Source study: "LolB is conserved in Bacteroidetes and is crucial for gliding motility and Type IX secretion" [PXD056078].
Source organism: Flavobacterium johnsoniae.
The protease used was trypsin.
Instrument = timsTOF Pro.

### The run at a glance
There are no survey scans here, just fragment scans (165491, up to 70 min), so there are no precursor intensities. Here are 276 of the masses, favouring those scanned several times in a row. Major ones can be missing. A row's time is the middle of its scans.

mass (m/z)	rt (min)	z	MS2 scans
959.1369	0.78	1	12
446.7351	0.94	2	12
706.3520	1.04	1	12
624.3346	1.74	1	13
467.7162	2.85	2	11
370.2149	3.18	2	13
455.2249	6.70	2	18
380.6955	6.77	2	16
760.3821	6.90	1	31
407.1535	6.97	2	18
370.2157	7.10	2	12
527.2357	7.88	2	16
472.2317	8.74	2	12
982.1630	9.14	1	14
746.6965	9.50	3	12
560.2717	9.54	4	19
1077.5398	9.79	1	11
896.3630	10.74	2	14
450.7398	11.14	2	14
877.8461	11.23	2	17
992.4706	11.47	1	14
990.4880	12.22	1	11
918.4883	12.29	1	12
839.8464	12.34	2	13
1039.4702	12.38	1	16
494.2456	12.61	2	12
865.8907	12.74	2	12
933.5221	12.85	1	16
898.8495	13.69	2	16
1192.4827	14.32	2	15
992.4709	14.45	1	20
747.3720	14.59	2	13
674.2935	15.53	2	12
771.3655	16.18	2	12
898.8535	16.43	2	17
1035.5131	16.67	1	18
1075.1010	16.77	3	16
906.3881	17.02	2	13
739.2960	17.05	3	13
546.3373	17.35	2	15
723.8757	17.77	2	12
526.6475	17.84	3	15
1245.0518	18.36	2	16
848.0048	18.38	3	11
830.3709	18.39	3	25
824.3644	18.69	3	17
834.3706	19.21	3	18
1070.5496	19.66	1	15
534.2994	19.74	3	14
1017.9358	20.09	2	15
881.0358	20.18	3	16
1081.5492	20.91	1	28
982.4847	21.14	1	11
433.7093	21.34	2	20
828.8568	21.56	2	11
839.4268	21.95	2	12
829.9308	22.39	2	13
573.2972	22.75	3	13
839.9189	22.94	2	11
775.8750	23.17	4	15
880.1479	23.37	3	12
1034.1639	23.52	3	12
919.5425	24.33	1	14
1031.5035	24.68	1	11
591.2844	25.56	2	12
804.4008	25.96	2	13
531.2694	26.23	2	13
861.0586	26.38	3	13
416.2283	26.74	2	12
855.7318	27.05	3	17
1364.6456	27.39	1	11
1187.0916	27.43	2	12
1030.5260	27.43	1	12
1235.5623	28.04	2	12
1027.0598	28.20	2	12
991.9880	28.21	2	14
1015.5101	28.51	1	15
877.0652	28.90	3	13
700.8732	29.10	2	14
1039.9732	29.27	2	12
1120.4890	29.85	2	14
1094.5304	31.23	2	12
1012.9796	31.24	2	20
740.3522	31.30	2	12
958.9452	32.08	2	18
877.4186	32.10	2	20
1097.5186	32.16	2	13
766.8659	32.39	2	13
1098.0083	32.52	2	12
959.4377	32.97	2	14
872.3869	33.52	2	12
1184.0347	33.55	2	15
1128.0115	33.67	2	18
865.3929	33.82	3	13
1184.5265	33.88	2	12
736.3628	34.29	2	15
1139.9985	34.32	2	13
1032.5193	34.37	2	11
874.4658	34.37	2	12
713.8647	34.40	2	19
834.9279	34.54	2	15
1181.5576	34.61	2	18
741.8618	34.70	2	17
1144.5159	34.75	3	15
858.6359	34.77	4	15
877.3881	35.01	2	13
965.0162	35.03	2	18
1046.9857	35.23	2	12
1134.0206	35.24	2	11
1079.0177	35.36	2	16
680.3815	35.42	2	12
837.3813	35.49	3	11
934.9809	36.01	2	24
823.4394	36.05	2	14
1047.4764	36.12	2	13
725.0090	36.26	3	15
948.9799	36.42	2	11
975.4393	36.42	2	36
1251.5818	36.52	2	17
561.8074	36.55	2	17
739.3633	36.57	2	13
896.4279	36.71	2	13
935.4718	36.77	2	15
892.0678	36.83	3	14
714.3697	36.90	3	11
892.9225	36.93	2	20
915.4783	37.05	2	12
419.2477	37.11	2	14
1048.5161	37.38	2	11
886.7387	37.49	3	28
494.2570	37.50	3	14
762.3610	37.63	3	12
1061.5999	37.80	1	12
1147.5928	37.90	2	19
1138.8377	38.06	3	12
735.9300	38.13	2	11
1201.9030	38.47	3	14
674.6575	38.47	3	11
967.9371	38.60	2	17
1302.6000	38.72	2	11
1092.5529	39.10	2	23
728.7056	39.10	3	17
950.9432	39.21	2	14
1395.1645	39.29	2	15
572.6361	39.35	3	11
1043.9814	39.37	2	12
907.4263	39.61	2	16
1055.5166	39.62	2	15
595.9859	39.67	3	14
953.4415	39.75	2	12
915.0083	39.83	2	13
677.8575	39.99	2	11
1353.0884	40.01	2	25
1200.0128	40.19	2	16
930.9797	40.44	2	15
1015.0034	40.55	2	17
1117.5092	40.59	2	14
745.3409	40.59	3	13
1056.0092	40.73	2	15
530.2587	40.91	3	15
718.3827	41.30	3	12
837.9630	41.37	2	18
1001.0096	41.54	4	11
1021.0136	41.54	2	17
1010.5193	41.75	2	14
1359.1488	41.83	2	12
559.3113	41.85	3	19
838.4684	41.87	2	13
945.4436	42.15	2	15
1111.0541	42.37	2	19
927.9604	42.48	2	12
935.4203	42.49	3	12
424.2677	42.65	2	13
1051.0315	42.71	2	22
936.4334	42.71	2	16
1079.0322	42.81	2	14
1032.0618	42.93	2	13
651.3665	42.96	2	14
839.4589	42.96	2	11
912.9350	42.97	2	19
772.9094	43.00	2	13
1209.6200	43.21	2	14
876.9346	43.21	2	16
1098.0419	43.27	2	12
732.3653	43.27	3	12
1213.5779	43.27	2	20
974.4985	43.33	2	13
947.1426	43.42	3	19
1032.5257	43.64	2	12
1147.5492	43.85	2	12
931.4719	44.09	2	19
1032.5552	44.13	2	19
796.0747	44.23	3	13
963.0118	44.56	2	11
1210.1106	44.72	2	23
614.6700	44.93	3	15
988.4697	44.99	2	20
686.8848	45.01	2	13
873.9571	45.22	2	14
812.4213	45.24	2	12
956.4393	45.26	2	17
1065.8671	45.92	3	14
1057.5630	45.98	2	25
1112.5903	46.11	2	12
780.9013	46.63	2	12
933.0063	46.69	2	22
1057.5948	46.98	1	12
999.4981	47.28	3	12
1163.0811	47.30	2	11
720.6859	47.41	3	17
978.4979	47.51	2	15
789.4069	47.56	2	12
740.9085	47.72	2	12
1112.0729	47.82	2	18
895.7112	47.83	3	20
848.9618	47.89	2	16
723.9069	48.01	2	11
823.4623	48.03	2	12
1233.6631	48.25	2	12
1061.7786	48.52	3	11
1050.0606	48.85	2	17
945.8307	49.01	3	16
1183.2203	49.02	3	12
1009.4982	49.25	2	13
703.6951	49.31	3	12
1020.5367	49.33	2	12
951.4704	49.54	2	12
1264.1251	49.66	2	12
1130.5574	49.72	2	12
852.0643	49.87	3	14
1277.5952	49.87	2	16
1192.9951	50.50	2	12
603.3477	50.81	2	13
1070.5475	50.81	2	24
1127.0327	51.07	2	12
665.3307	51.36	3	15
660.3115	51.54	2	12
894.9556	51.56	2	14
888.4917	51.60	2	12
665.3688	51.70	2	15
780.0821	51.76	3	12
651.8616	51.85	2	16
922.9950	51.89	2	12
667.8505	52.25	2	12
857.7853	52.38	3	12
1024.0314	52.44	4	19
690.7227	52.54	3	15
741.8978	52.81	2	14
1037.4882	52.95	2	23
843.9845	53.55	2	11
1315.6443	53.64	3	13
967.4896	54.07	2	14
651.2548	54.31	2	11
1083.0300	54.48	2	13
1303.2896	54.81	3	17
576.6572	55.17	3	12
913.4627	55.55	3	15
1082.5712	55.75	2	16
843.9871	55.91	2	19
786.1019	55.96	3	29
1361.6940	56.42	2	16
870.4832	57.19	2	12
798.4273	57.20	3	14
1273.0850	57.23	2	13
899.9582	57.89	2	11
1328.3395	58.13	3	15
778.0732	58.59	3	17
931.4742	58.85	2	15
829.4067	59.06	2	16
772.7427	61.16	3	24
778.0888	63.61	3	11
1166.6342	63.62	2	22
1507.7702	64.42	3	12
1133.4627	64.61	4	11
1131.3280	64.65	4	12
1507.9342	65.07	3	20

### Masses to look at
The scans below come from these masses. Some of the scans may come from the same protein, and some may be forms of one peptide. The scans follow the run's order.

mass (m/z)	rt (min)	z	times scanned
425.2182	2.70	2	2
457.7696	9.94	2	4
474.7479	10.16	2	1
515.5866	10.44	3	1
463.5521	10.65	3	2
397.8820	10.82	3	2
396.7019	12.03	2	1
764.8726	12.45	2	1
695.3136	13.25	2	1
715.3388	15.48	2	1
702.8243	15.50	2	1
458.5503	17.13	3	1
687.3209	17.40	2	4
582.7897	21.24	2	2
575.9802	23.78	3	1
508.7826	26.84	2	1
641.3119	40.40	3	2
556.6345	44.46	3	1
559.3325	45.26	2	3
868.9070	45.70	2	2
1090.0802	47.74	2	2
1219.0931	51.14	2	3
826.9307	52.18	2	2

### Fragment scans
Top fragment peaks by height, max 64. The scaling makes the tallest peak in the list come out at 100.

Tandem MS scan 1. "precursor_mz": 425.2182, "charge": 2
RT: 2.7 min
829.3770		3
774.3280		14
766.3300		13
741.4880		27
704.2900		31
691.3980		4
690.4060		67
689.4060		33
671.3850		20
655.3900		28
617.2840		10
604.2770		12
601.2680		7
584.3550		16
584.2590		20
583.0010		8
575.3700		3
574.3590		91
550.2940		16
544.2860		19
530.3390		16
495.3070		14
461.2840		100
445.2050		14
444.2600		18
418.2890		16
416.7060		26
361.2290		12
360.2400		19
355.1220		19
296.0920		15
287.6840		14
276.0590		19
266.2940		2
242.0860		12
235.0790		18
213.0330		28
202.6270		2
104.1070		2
Peptide matches:
* C[+57.0215]DLTGKR (prob. 0.95)
Protein: Large ribosomal subunit protein bL28 (rpmB, A5F9Z1)
Matched peaks:
y5++	287.6840
y3+	360.2400
prec-NH3++	416.7060
y4-NH3+	444.2600
y4+	461.2840
y5+	574.3590
y6-H2O+	671.3850
y6+	689.4060

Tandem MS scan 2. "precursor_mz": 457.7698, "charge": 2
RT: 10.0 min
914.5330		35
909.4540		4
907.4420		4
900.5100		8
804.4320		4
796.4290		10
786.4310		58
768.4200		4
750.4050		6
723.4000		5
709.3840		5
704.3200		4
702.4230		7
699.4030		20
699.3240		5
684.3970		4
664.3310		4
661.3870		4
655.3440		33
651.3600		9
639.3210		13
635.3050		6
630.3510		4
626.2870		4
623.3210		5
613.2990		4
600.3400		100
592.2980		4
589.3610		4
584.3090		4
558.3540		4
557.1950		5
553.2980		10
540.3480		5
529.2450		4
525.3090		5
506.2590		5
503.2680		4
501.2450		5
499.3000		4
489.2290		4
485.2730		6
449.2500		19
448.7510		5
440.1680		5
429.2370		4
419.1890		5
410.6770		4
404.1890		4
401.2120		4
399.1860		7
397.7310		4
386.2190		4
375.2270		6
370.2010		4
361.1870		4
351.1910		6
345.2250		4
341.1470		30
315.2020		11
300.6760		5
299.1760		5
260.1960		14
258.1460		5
Peptide matches:
* KSVPQDIK (prob. 0.99)
Protein: Uncharacterized protein (SAMN05444388_101917, A0A1M5HM32)
Matched peaks:
y2+	260.1960
y5++	300.6760
b3+	315.2020
PQD internal	341.1470
y3+	375.2270
prec-NH3++	449.2500
y4-H2O+	485.2730
y5+	600.3400
b6+	655.3440
y6+	699.4030
b7-H2O+	750.4050
b7+	768.4200
y7+	786.4310
prec+	914.5330

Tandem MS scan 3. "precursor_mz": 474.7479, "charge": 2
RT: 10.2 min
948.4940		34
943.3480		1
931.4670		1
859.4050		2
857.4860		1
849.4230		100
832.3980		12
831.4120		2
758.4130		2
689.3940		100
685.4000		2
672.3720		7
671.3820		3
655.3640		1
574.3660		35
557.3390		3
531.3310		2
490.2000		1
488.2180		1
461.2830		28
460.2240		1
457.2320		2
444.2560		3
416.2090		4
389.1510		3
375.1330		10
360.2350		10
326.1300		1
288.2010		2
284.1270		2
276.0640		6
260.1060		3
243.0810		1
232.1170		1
Against scan 1, the neutral mass is about 99.06 Da heavier. The peaks in common include that scan's y3+, y4+, y5+ and y6+.
Peptide matches:
* VC[+57.0215]DLTGKR (prob. 0.99)
Protein: Large ribosomal subunit protein bL28 (rpmB, A5F9Z1)
Matched peaks:
b2+	260.1060
C[+57.0215]D internal	276.0640
y3+	360.2350
b3+	375.1330
C[+57.0215]DL internal	389.1510
y7-H2O++	416.2090
y4-NH3+	444.2560
a4+	460.2240
y4+	461.2830
b4+	488.2180
C[+57.0215]DLT internal	490.2000
y5-NH3+	557.3390
y5+	574.3660
y6-H2O+	671.3820
y6-NH3+	672.3720
y6+	689.3940
y7-H2O+	831.4120
y7-NH3+	832.3980
y7+	849.4230
prec+	948.4940

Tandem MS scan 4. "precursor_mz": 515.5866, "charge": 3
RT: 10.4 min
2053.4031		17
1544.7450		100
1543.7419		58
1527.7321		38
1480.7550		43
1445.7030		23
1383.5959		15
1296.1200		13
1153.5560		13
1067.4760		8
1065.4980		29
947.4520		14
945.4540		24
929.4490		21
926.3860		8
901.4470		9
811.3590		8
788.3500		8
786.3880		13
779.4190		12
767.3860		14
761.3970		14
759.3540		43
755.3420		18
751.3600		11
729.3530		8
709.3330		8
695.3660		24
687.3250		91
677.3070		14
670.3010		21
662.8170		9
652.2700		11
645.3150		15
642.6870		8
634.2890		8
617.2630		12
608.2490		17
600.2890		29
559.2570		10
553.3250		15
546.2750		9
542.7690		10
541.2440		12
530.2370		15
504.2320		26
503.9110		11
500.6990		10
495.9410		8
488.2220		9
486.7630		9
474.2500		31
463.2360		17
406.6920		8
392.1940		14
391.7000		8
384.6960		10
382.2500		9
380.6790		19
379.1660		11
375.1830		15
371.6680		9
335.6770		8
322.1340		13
Peptide matches:
* RAM[+15.9949]VGNNVSHAMNK (prob. 0.99)
Protein: Large ribosomal subunit protein bL28 (rpmB, A5F9Z1)
Matched peaks:
b7-NH3++	371.6680
b3+	375.1830
y7-H2O++	384.6960
y3+	392.1940
y4+	463.2360
b4+	474.2500
y5+	600.2890
b12-NH3++	634.2890
b6+	645.3150
y6-NH3+	670.3010
y6+	687.3250
b7+	759.3540
y7+	786.3880
b9+	945.4540
b10-NH3+	1065.4980
b11+	1153.5560
prec+	1544.7450

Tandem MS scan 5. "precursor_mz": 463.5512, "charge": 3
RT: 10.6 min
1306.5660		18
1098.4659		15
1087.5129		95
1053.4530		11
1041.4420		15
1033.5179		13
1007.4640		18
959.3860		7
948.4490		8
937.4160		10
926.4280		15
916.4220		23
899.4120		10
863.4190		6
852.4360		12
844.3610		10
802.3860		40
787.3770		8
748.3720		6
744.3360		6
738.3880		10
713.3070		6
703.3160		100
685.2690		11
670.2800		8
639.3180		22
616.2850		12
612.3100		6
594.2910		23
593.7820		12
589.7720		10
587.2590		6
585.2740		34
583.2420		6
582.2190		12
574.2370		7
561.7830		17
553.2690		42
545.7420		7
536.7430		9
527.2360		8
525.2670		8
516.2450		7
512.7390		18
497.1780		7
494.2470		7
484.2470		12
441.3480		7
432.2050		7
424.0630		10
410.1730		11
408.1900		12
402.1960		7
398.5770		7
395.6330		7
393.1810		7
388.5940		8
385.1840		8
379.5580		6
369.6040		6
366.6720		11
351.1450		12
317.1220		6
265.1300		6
Peptide matches:
* AMVGNNVSHAM[+15.9949]NK (prob. 0.99)
Protein: Large ribosomal subunit protein bL28 (rpmB, A5F9Z1)
Matched peaks:
VGNN internal	385.1840
y7-NH3++	393.1810
y3+	408.1900
y11-CH4SO++	561.7830
y11-NH3++	585.2740
b6+	587.2590
y11++	593.7820
y5+	616.2850
y6-CH4SO+	639.3180
y6+	703.3160
y7-CH4SO+	738.3880
y7+	802.3860
y8+	916.4220

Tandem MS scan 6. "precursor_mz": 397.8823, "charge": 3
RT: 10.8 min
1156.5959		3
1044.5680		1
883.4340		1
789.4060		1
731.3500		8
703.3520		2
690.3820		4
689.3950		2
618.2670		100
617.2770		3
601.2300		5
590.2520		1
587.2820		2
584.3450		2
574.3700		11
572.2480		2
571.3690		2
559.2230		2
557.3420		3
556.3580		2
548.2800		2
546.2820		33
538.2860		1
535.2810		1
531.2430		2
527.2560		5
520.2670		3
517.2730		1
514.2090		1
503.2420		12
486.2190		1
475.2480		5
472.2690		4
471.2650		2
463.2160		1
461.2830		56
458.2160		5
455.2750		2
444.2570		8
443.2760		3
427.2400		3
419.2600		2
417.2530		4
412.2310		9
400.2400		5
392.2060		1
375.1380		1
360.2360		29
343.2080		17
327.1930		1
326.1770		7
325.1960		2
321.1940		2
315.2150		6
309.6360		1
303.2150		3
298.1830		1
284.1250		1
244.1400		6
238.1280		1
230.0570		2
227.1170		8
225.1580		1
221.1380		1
Compared with scan 3, the neutral mass is about 243.14 Da heavier. Recurring here: scan 3's y3+, y4+, y5+ and y6+. Shifted by that mass: that scan's b2+ to 503.2420 (b4+ here), b3+ to 618.2670 (b5+ here), b4+ to 731.3500 (b6+ here).
Peptide matches:
* SRVC[+57.0215]DLTGKR (prob. 0.99)
Protein: Large ribosomal subunit protein bL28 (rpmB, A5F9Z1)
Matched peaks:
b2-NH3+	227.1170
b2+	244.1400
y2+	303.2150
b5++	309.6360
a3+	315.2150
b3-H2O+	325.1960
b3-NH3+	326.1770
b3+	343.2080
y3+	360.2360
prec-NH3+++	392.2060
y4-H2O+	443.2760
y4-NH3+	444.2570
y4+	461.2830
a4+	475.2480
b4-NH3+	486.2190
b4+	503.2420
y5-H2O+	556.3580
y5-NH3+	557.3420
y5+	574.3700
b5-NH3+	601.2300
b5+	618.2670
y6+	689.3950
a6+	703.3520
b6+	731.3500

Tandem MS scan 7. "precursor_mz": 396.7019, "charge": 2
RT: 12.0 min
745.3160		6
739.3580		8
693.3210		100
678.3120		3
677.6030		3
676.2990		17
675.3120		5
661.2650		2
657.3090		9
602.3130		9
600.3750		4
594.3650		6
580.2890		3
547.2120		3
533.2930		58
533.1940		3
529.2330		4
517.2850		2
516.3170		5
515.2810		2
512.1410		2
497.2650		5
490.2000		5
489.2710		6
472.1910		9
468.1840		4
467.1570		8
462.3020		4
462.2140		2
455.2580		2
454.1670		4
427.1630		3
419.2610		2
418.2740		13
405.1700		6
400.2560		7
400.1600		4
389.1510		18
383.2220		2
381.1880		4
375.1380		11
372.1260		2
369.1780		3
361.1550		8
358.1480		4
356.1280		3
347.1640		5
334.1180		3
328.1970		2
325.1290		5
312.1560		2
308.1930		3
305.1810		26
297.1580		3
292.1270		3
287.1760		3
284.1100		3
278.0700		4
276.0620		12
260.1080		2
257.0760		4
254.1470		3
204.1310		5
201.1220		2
Against scan 3, the neutral mass is about 156.09 Da lighter. Recurring here: scan 3's b2+ and b3+. Shifted by that mass: scan 3's y5+ to 418.2740 (y4+ here), y6+ to 533.2930 (y5+ here), y7+ to 693.3210 (y6+ here).
Peptide matches:
* VC[+57.0215]DLTGK (prob. 0.99)
Protein: Large ribosomal subunit protein bL28 (rpmB, A5F9Z1)
Matched peaks:
y4-NH3++	201.1220
y2+	204.1310
b2+	260.1080
C[+57.0215]D internal	276.0620
y3-H2O+	287.1760
y3+	305.1810
y6++	347.1640
b3+	375.1380
C[+57.0215]DL internal	389.1510
y4-H2O+	400.2560
y4+	418.2740
y5-H2O+	515.2810
y5+	533.2930
y6-H2O+	675.3120
y6-NH3+	676.2990
y6+	693.3210

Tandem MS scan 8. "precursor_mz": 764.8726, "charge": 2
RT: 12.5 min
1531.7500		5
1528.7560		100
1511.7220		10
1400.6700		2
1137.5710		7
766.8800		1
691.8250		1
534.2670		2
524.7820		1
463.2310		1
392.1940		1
Compared with scan 4, the neutral mass is about 16.01 Da lighter. Shared peaks include that scan's y3+ and y4+. Shifted by that mass: scan 4's b11+ to 1137.5710.
Peptide matches:
* RAMVGNNVSHAMNK (prob. 0.60)
Protein: Large ribosomal subunit protein bL28 (rpmB, A5F9Z1), if the peptide is right
Matched peaks:
y3+	392.1940
y4+	463.2310
b13++	691.8250
b11+	1137.5710
prec+	1528.7560

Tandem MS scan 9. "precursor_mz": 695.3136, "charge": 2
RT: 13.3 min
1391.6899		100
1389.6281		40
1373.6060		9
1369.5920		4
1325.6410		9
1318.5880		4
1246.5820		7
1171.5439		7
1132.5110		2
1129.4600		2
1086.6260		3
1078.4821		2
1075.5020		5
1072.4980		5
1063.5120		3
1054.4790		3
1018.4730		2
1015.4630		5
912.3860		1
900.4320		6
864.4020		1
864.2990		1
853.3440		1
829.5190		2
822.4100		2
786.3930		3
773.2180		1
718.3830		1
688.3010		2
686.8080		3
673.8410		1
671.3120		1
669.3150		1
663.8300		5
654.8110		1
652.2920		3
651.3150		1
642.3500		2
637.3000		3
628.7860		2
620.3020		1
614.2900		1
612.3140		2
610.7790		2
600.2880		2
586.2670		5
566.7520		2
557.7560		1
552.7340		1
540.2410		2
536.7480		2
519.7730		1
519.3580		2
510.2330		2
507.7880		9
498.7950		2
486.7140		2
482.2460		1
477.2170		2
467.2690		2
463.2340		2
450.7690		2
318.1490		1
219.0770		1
Against scan 4, this peptide measures about 155.13 Da lighter. Recurring here: scan 4's y4+, y5+ and y7+.
Peptide matches:
* AM[+15.9949]VGN[+0.9840]NVSHAMNK (prob. 0.98)
Protein: Large ribosomal subunit protein bL28 (rpmB, A5F9Z1)
Matched peaks:
b2+	219.0770
b3+	318.1490
y4+	463.2340
y10++	536.7480
b6-CH4SO+	540.2410
y5+	600.2880
y6-H2O+	669.3150
prec-NH3++	686.8080
y7+	786.3930
y8+	900.4320
y9+	1015.4630
y10-H2O+	1054.4790
y10+	1072.4980
b11+	1129.4600
y11+	1171.5439
y12+	1318.5880
prec+	1389.6281

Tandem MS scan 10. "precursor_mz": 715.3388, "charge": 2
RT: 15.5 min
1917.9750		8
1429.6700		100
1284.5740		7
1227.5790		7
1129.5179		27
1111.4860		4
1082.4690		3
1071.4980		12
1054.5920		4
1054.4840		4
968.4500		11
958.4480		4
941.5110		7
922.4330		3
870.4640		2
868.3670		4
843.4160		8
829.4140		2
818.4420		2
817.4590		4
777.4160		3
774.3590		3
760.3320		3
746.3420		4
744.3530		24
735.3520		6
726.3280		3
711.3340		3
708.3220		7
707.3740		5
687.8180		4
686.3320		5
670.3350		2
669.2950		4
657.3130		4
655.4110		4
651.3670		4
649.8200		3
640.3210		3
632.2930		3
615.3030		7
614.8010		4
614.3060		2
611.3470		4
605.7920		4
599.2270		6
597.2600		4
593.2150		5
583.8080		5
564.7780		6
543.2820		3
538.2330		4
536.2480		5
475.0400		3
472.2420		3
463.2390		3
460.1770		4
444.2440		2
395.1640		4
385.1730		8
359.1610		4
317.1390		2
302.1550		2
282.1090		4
Relative to scan 5, this peptide measures about 41.03 Da heavier. Shifted by that mass, divided by the ion's charge: scan 5's y5+ to 657.3130, y6+ to 744.3530, y7+ to 843.4160, y11++ to 614.3060.
Peptide matches:
* AMVGNNVSH[+57.0215]AMNK (prob. 0.70)
Protein: Large ribosomal subunit protein bL28 (rpmB, A5F9Z1), if the peptide is right
Matched peaks:
b3+	302.1550
y4+	463.2390
y9++	536.2480
y11-NH3++	605.7920
y11++	614.3060
y5+	657.3130
b7-NH3+	669.2950
b7+	686.3320
y6-H2O+	726.3280
y6+	744.3530
y7+	843.4160
y9-NH3+	1054.4840
y9+	1071.4980
y10-NH3+	1111.4860
y11+	1227.5790
prec+	1429.6700

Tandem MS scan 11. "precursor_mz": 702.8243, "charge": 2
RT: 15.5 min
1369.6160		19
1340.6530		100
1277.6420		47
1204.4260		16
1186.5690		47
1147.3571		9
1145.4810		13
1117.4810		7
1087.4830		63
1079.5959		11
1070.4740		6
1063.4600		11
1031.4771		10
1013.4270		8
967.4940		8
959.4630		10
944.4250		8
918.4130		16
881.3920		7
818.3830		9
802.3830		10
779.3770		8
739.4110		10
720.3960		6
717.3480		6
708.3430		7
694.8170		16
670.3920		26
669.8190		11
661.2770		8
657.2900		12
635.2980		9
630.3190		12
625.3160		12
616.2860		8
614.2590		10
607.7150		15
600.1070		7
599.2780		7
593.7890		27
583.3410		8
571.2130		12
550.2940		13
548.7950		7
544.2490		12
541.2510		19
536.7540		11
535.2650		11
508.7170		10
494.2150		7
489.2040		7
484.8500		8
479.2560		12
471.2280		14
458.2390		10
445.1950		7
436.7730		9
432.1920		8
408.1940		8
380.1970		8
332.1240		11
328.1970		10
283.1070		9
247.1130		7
Against scan 5, this peptide measures about 16.00 Da heavier. Shared peaks include scan 5's y3+, y5+, y7+ and y11++.
Peptide matches:
* AM[+15.9949]VGNNVSHAM[+15.9949]NK (prob. 0.99)
Protein: Large ribosomal subunit protein bL28 (rpmB, A5F9Z1)
Matched peaks:
y3+	408.1940
b5+	489.2040
y10++	544.2490
y11++	593.7890
y5+	616.2860
y7+	802.3830
y9-NH3+	1013.4270
y10-NH3+	1070.4740
y10+	1087.4830
y11+	1186.5690

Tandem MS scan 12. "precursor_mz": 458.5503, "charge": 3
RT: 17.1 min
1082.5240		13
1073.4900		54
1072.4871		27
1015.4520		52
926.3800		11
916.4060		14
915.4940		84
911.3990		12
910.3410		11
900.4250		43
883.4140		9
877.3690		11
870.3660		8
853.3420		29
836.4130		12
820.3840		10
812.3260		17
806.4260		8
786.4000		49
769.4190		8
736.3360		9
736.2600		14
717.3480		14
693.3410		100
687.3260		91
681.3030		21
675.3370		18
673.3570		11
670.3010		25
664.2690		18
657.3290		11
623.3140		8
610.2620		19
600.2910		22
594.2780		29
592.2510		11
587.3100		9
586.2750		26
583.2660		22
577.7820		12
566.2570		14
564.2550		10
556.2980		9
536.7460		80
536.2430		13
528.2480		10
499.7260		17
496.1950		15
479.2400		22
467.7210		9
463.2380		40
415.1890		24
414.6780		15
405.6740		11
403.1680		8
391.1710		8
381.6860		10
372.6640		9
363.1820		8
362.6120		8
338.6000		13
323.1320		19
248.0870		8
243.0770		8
Relative to scan 9, the neutral mass is about 15.98 Da lighter. Shared peaks include scan 9's y4+, y5+, y7+, y8+, y9+, y10+ and y10++.
Peptide matches:
* AMVGN[+0.9840]NVSHAMNK (prob. 0.75)
* AMVGNN[+0.9840]VSHAMNK (prob. 0.25)
Protein: Large ribosomal subunit protein bL28 (rpmB, A5F9Z1)
Matched peaks for the leading candidate:
y4+	463.2380
y9-NH3++	499.7260
y10++	536.7460
y5-NH3+	583.2660
y11++	586.2750
y5+	600.2910
y6-NH3+	670.3010
b7+	687.3260
y7+	786.4000
y8-NH3+	883.4140
y8+	900.4250
b9+	911.3990
y9+	1015.4520
y10+	1072.4871

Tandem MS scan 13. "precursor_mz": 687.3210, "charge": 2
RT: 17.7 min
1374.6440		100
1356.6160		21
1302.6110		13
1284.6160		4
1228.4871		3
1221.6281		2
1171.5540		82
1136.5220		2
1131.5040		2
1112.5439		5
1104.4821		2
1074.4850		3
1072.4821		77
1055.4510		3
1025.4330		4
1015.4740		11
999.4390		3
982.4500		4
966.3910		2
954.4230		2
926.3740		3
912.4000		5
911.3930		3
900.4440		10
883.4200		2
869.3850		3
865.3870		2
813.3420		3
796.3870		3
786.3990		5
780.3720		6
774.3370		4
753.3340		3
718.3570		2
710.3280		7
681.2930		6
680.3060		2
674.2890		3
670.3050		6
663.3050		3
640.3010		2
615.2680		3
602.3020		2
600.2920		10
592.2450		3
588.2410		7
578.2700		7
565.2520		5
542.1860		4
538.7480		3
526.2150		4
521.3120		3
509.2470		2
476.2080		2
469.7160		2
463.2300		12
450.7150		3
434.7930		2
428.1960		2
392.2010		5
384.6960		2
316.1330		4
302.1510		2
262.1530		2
Relative to scan 9, the neutral mass is about 15.99 Da lighter. The peaks in common include scan 9's y4+, y5+, y7+, y8+, y9+, y10+ and y11+. Moved by the same mass: scan 9's y12+ to 1302.6110.
Peptide matches:
* AMVGN[+0.9840]NVSHAMNK (prob. 0.95)
Protein: Large ribosomal subunit protein bL28 (rpmB, A5F9Z1)
Matched peaks:
b3+	302.1510
y7-H2O++	384.6960
y3+	392.2010
y8++	450.7150
y4+	463.2300
b6+	588.2410
y5+	600.2920
y6-NH3+	670.3050
b8+	774.3370
y7+	786.3990
y8-NH3+	883.4200
y8+	900.4440
b9+	911.3930
b10+	982.4500
y9+	1015.4740
y10-NH3+	1055.4510
y10+	1072.4821
y11+	1171.5540
y12+	1302.6110

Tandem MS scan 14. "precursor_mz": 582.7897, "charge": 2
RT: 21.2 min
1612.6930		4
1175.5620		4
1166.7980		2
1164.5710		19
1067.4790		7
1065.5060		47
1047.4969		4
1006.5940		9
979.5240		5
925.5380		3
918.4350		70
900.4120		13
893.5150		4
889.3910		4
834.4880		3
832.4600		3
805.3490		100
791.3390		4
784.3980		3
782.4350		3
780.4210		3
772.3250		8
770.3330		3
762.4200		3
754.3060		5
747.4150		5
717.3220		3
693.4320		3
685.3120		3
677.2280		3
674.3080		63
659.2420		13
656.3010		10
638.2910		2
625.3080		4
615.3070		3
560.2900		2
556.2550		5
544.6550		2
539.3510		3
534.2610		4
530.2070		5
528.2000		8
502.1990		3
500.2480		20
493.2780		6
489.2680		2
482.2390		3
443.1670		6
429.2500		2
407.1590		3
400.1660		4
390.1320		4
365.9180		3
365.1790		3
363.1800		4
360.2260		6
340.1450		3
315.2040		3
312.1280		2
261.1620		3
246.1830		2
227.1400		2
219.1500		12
Peptide matches:
* VFLMSSHSEK (prob. 0.99)
Protein: Putative tRNA (cytidine(34)-2'-O)-methyltransferase (Fjoh_0078, A5FNU8)
Matched peaks:
a2+	219.1500
FL internal	261.1620
SSH internal	312.1280
b3+	360.2260
MSSH internal	443.1670
y4-H2O+	482.2390
y4+	500.2480
b5-H2O+	560.2900
y6-H2O+	656.3010
y6+	674.3080
y7+	805.3490
y8-H2O+	900.4120
y8+	918.4350
y9-H2O+	1047.4969
y9+	1065.5060
prec+	1164.5710

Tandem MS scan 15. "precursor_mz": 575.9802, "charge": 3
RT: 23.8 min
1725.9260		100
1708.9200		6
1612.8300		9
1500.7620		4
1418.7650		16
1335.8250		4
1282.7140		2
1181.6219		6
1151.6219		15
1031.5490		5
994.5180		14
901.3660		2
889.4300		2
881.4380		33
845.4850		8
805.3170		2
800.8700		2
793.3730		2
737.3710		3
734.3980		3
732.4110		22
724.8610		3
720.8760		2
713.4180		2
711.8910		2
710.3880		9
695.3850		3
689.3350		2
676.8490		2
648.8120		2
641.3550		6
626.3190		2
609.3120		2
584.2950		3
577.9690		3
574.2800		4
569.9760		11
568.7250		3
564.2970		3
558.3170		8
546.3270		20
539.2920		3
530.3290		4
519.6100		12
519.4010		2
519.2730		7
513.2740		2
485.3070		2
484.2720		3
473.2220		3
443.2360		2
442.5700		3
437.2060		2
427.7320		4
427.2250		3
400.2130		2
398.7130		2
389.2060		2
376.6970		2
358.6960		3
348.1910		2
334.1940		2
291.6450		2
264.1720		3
Peptide matches:
* LGHHIHGEIWATNIK (prob. 0.99)
Protein: Uncharacterized protein (SAMN05444388_101917, A0A1M5HM32)
Matched peaks:
b6++	348.1910
b7++	376.6970
b4-H2O+	427.2250
y13+++	519.2730
y13+++ M+1	519.6100
y5+	546.3270
b5+	558.3170
prec-H2O+++	569.9760
b11++	626.3190
y11++	641.3550
b12++	676.8490
b6+	695.3850
b13-H2O++	724.8610
y6+	732.4110
b7-H2O+	734.3980
y7+	845.4850
b8+	881.4380
b9+	994.5180
y9+	1031.5490
y12+	1418.7650
y14+	1612.8300
prec+	1725.9260

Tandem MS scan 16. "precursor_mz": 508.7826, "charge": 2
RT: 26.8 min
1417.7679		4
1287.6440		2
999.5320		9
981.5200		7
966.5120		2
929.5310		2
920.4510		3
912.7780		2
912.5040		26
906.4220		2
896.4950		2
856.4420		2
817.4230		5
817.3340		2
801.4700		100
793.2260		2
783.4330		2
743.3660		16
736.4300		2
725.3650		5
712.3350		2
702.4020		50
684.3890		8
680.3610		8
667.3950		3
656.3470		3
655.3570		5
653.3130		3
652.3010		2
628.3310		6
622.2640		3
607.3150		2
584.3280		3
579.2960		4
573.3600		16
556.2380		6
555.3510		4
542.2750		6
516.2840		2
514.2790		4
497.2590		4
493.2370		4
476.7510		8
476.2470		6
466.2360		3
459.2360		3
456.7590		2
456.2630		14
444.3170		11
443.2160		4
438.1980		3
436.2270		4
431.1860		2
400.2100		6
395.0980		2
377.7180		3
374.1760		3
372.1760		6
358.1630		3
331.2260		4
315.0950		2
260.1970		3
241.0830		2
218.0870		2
Peptide matches:
* SQVEELALK (prob. 0.99)
Protein: Uncharacterized protein (SAMN05444388_101917, A0A1M5HM32)
Matched peaks:
y2+	260.1970
VEE internal	358.1630
EEL internal	372.1760
EELA internal	443.2160
y4+	444.3170
y8-H2O++	456.2630
y8-NH3++	456.7590
y5-H2O+	555.3510
y5+	573.3600
y6-H2O+	684.3890
y6+	702.4020
y7+	801.4700
y8-NH3+	912.5040
y8+	929.5310

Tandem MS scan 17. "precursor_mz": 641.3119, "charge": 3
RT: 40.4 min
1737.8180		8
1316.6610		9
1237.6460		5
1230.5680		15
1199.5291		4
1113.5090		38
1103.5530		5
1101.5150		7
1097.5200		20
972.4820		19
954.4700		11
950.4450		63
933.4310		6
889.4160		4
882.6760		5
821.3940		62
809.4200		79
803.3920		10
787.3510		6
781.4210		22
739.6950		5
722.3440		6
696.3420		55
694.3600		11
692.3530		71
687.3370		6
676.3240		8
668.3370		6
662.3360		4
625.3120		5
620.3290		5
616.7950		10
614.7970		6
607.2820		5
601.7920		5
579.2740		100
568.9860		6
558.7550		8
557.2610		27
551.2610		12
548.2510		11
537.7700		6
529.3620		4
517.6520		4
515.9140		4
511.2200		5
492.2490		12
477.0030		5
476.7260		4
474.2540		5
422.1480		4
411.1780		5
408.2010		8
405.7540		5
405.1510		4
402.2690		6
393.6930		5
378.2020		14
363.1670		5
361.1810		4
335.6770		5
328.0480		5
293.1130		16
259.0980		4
Peptide matches:
* GKTDFFIYEELSNSGSK (prob. 0.99)
Protein: Uncharacterized protein (SAMN05444388_101917, A0A1M5HM32)
Matched peaks:
YE internal	293.1130
y4+	378.2020
y5+	492.2490
TDFF internal	511.2200
y10-H2O++	548.2510
b9++	551.2610
y10++	557.2610
y6+	579.2740
b10-NH3++	607.2820
a6+	668.3370
y12++	687.3370
y7+	692.3530
b6+	696.3420
a7+	781.4210
y8-H2O+	803.3920
b7+	809.4200
y8+	821.3940
y9-NH3+	933.4310
y9+	950.4450
b8-H2O+	954.4700
b8+	972.4820
b9+	1101.5150
y10+	1113.5090
b10+	1230.5680

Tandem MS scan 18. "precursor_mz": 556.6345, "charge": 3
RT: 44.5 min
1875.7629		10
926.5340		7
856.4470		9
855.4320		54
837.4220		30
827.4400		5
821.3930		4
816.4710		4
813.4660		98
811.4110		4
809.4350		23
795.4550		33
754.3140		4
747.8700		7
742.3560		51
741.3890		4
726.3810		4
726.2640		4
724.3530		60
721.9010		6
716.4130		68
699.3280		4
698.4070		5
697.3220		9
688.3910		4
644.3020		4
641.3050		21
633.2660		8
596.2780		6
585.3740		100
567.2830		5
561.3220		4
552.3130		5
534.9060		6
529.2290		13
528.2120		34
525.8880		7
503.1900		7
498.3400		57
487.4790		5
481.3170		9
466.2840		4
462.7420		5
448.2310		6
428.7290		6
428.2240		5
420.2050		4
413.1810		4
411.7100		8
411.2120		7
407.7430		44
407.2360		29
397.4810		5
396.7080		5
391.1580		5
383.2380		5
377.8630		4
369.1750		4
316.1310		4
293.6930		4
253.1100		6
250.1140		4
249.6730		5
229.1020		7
Peptide matches:
* FENHLTIPMSPLIR (prob. 0.99)
Protein: Putative tRNA (cytidine(34)-2'-O)-methyltransferase (Fjoh_0078, A5FNU8)
Matched peaks:
PM internal	229.1020
y4++	249.6730
PMS internal	316.1310
b3+	391.1580
y7++	407.2360
b7++	428.2240
y4-NH3+	481.3170
y4+	498.3400
b4+	528.2120
y5+	585.3740
b5+	641.3050
y6-H2O+	698.4070
y6+	716.4130
b6-H2O+	724.3530
b6+	742.3560
y7-H2O+	795.4550
y7+	813.4660
a7+	827.4400
b7-H2O+	837.4220
b7+	855.4320
y8+	926.5340

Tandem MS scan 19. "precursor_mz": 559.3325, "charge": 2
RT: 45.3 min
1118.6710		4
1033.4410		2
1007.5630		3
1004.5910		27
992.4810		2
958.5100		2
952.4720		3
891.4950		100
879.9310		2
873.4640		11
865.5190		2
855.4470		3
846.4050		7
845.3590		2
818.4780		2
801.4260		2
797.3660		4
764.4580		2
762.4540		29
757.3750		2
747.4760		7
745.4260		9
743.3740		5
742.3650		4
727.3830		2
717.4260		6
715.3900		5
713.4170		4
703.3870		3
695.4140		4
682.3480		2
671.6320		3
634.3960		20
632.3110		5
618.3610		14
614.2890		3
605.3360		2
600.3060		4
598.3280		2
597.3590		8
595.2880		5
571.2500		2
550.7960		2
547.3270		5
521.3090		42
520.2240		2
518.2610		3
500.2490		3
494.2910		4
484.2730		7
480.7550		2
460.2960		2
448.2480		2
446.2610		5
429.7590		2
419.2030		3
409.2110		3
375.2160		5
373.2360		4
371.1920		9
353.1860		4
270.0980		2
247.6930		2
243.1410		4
Peptide matches:
* ILEQIFNIK (prob. 0.99)
Protein: Uncharacterized protein (SAMN05444388_101917, A0A1M5HM32)
Matched peaks:
LEQ internal	371.1920
b4+	484.2730
EQIF internal	518.2610
y4+	521.3090
b5+	597.3590
y5+	634.3960
y6-NH3+	745.4260
y6+	762.4540
y7+	891.4950
y8+	1004.5910

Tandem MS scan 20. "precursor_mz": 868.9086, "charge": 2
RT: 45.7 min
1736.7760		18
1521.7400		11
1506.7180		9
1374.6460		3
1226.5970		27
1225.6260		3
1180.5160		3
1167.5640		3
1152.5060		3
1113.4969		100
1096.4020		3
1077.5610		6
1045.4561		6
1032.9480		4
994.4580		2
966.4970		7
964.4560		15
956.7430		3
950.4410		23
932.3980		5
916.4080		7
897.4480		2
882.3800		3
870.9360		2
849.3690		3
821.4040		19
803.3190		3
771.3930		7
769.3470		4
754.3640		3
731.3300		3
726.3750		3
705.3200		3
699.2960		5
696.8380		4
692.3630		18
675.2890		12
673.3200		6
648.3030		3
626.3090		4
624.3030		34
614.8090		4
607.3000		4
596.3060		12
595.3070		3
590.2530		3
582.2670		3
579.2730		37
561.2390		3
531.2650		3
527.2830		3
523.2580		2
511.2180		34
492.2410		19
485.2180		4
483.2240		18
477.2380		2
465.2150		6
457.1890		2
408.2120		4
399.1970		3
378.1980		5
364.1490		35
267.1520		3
Relative to scan 17, this peptide measures about 185.11 Da lighter. The peaks in common include scan 17's y4+, y5+, y6+, y7+, y8+, y9+ and y10+. Shifted by that mass: scan 17's b6+ to 511.2180 (b4+ here), b7+ to 624.3030 (b5+ here), b9+ to 916.4080 (b7+ here), b10+ to 1045.4561 (b8+ here).
Peptide matches:
* TDFFIYEELSNSGSK (prob. 0.99)
Protein: Uncharacterized protein (SAMN05444388_101917, A0A1M5HM32)
Matched peaks:
b3+	364.1490
y4+	378.1980
a4+	483.2240
y5+	492.2410
b4+	511.2180
DFFI internal	523.2580
y6+	579.2730
a5+	596.3060
b5+	624.3030
y7+	692.3630
y8+	821.4040
b7+	916.4080
y9+	950.4410
b8+	1045.4561
y10+	1113.4969
y11+	1226.5970

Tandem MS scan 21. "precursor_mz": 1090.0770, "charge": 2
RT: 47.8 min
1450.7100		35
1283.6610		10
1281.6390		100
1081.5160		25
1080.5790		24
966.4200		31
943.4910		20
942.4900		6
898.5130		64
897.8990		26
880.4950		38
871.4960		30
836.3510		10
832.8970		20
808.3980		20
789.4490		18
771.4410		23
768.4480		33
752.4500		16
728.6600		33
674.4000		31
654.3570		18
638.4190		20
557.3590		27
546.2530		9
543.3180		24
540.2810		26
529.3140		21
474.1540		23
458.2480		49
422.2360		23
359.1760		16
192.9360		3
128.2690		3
Peptide matches:
* MLNVVLVEPEIPNNTGNIGR (prob. 0.60)
Protein: Putative tRNA (cytidine(34)-2'-O)-methyltransferase (Fjoh_0078, A5FNU8), if the peptide is right
Matched peaks:
b3+	359.1760
b4+	458.2480
b5-NH3+	540.2810
b7-NH3+	752.4500
b8-H2O+	880.4950
b8+	898.5130
y9+	942.4900
y12+	1281.6390

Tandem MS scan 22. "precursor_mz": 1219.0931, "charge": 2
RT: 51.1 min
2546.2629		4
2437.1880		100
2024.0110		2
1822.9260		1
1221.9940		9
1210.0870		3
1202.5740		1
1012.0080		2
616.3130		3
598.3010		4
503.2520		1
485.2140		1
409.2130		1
Peptide matches:
* NGMISLPDTSGTNIDVQIFDTAK (prob. 0.60)
Protein: Uncharacterized protein (SAMN05444388_101917, A0A1M5HM32), if the peptide is right
Matched peaks:
b5-H2O+	485.2140
b6-H2O+	598.3010
b6+	616.3130
prec-H2O++	1210.0870
prec+	2437.1880

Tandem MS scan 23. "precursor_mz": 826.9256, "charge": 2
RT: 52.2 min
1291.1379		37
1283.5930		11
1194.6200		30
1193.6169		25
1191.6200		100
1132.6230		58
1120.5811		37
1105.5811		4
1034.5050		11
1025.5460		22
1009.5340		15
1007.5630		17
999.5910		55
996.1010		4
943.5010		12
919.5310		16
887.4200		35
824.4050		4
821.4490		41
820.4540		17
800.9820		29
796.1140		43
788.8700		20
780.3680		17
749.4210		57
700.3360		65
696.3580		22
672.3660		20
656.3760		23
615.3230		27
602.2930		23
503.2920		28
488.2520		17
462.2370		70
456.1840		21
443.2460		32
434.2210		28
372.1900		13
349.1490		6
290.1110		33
Peptide matches:
* SFNIANSVAFVVGEAK (prob. 0.90)
Protein: Putative tRNA (cytidine(34)-2'-O)-methyltransferase (Fjoh_0078, A5FNU8)
Matched peaks:
b3+	349.1490
ANSV internal	372.1900
b4+	462.2370
y5+	503.2920
y7+	749.4210
y8+	820.4540
b9-NH3+	887.4200
y9+	919.5310
b10-NH3+	1034.5050
y11+	1120.5811
y12+	1191.6200

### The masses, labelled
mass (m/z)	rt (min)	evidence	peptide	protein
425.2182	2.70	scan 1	C[+57.0215]DLTGKR	rpmB
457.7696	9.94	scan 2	KSVPQDIK	Uncharacterized protein (A0A1M5HM32)
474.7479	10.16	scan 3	VC[+57.0215]DLTGKR	rpmB
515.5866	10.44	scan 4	RAM[+15.9949]VGNNVSHAMNK	rpmB
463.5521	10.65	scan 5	AMVGNNVSHAM[+15.9949]NK	rpmB
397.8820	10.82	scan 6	SRVC[+57.0215]DLTGKR	rpmB
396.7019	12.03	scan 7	VC[+57.0215]DLTGK	rpmB
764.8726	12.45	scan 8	RAMVGNNVSHAMNK (uncertain)	rpmB, if the peptide is right
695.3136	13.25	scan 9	AM[+15.9949]VGN[+0.9840]NVSHAMNK	rpmB
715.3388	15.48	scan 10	AMVGNNVSH[+57.0215]AMNK (uncertain)	rpmB, if the peptide is right
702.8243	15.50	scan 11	AM[+15.9949]VGNNVSHAM[+15.9949]NK	rpmB
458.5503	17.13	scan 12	AMVGN[+0.9840]NVSHAMNK (site uncertain)	rpmB
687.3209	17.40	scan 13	AMVGN[+0.9840]NVSHAMNK	rpmB
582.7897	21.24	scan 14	VFLMSSHSEK	Putative tRNA (cytidine(34)-2'-O)-methyltransferase (A5FNU8)
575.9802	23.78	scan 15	LGHHIHGEIWATNIK	Uncharacterized protein (A0A1M5HM32)
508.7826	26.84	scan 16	SQVEELALK	Uncharacterized protein (A0A1M5HM32)
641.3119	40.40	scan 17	GKTDFFIYEELSNSGSK	Uncharacterized protein (A0A1M5HM32)
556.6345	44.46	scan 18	FENHLTIPMSPLIR	Putative tRNA (cytidine(34)-2'-O)-methyltransferase (A5FNU8)
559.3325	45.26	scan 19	ILEQIFNIK	Uncharacterized protein (A0A1M5HM32)
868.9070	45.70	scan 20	TDFFIYEELSNSGSK	Uncharacterized protein (A0A1M5HM32)
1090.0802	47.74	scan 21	MLNVVLVEPEIPNNTGNIGR (uncertain)	Putative tRNA (cytidine(34)-2'-O)-methyltransferase (A5FNU8), if the peptide is right
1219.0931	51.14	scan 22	NGMISLPDTSGTNIDVQIFDTAK (uncertain)	Uncharacterized protein (A0A1M5HM32), if the peptide is right
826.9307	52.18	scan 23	SFNIANSVAFVVGEAK	Putative tRNA (cytidine(34)-2'-O)-methyltransferase (A5FNU8)

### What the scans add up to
- Scans 1, 3, 4, 5, 6, 7, 9, 11, 12 and 13: 6 peptides of Large ribosomal subunit protein bL28 (rpmB, A5F9Z1). These scans cover residues 2-24 of its 78 residues. Scans 8 and 10 may belong here too.
- Scans 2, 15, 16, 17, 19 and 20: 6 peptides of Uncharacterized protein (SAMN05444388_101917, A0A1M5HM32). These scans cover residues 249-263, 302-318, 322-330, 506-513 and 551-559 of its 559 residues. Scan 22 may belong here too.
- Scans 14, 18 and 23: 3 peptides of Putative tRNA (cytidine(34)-2'-O)-methyltransferase (Fjoh_0078, A5FNU8). These scans cover residues 76-85 and 115-144 of its 151 residues. Scan 21 may belong here too.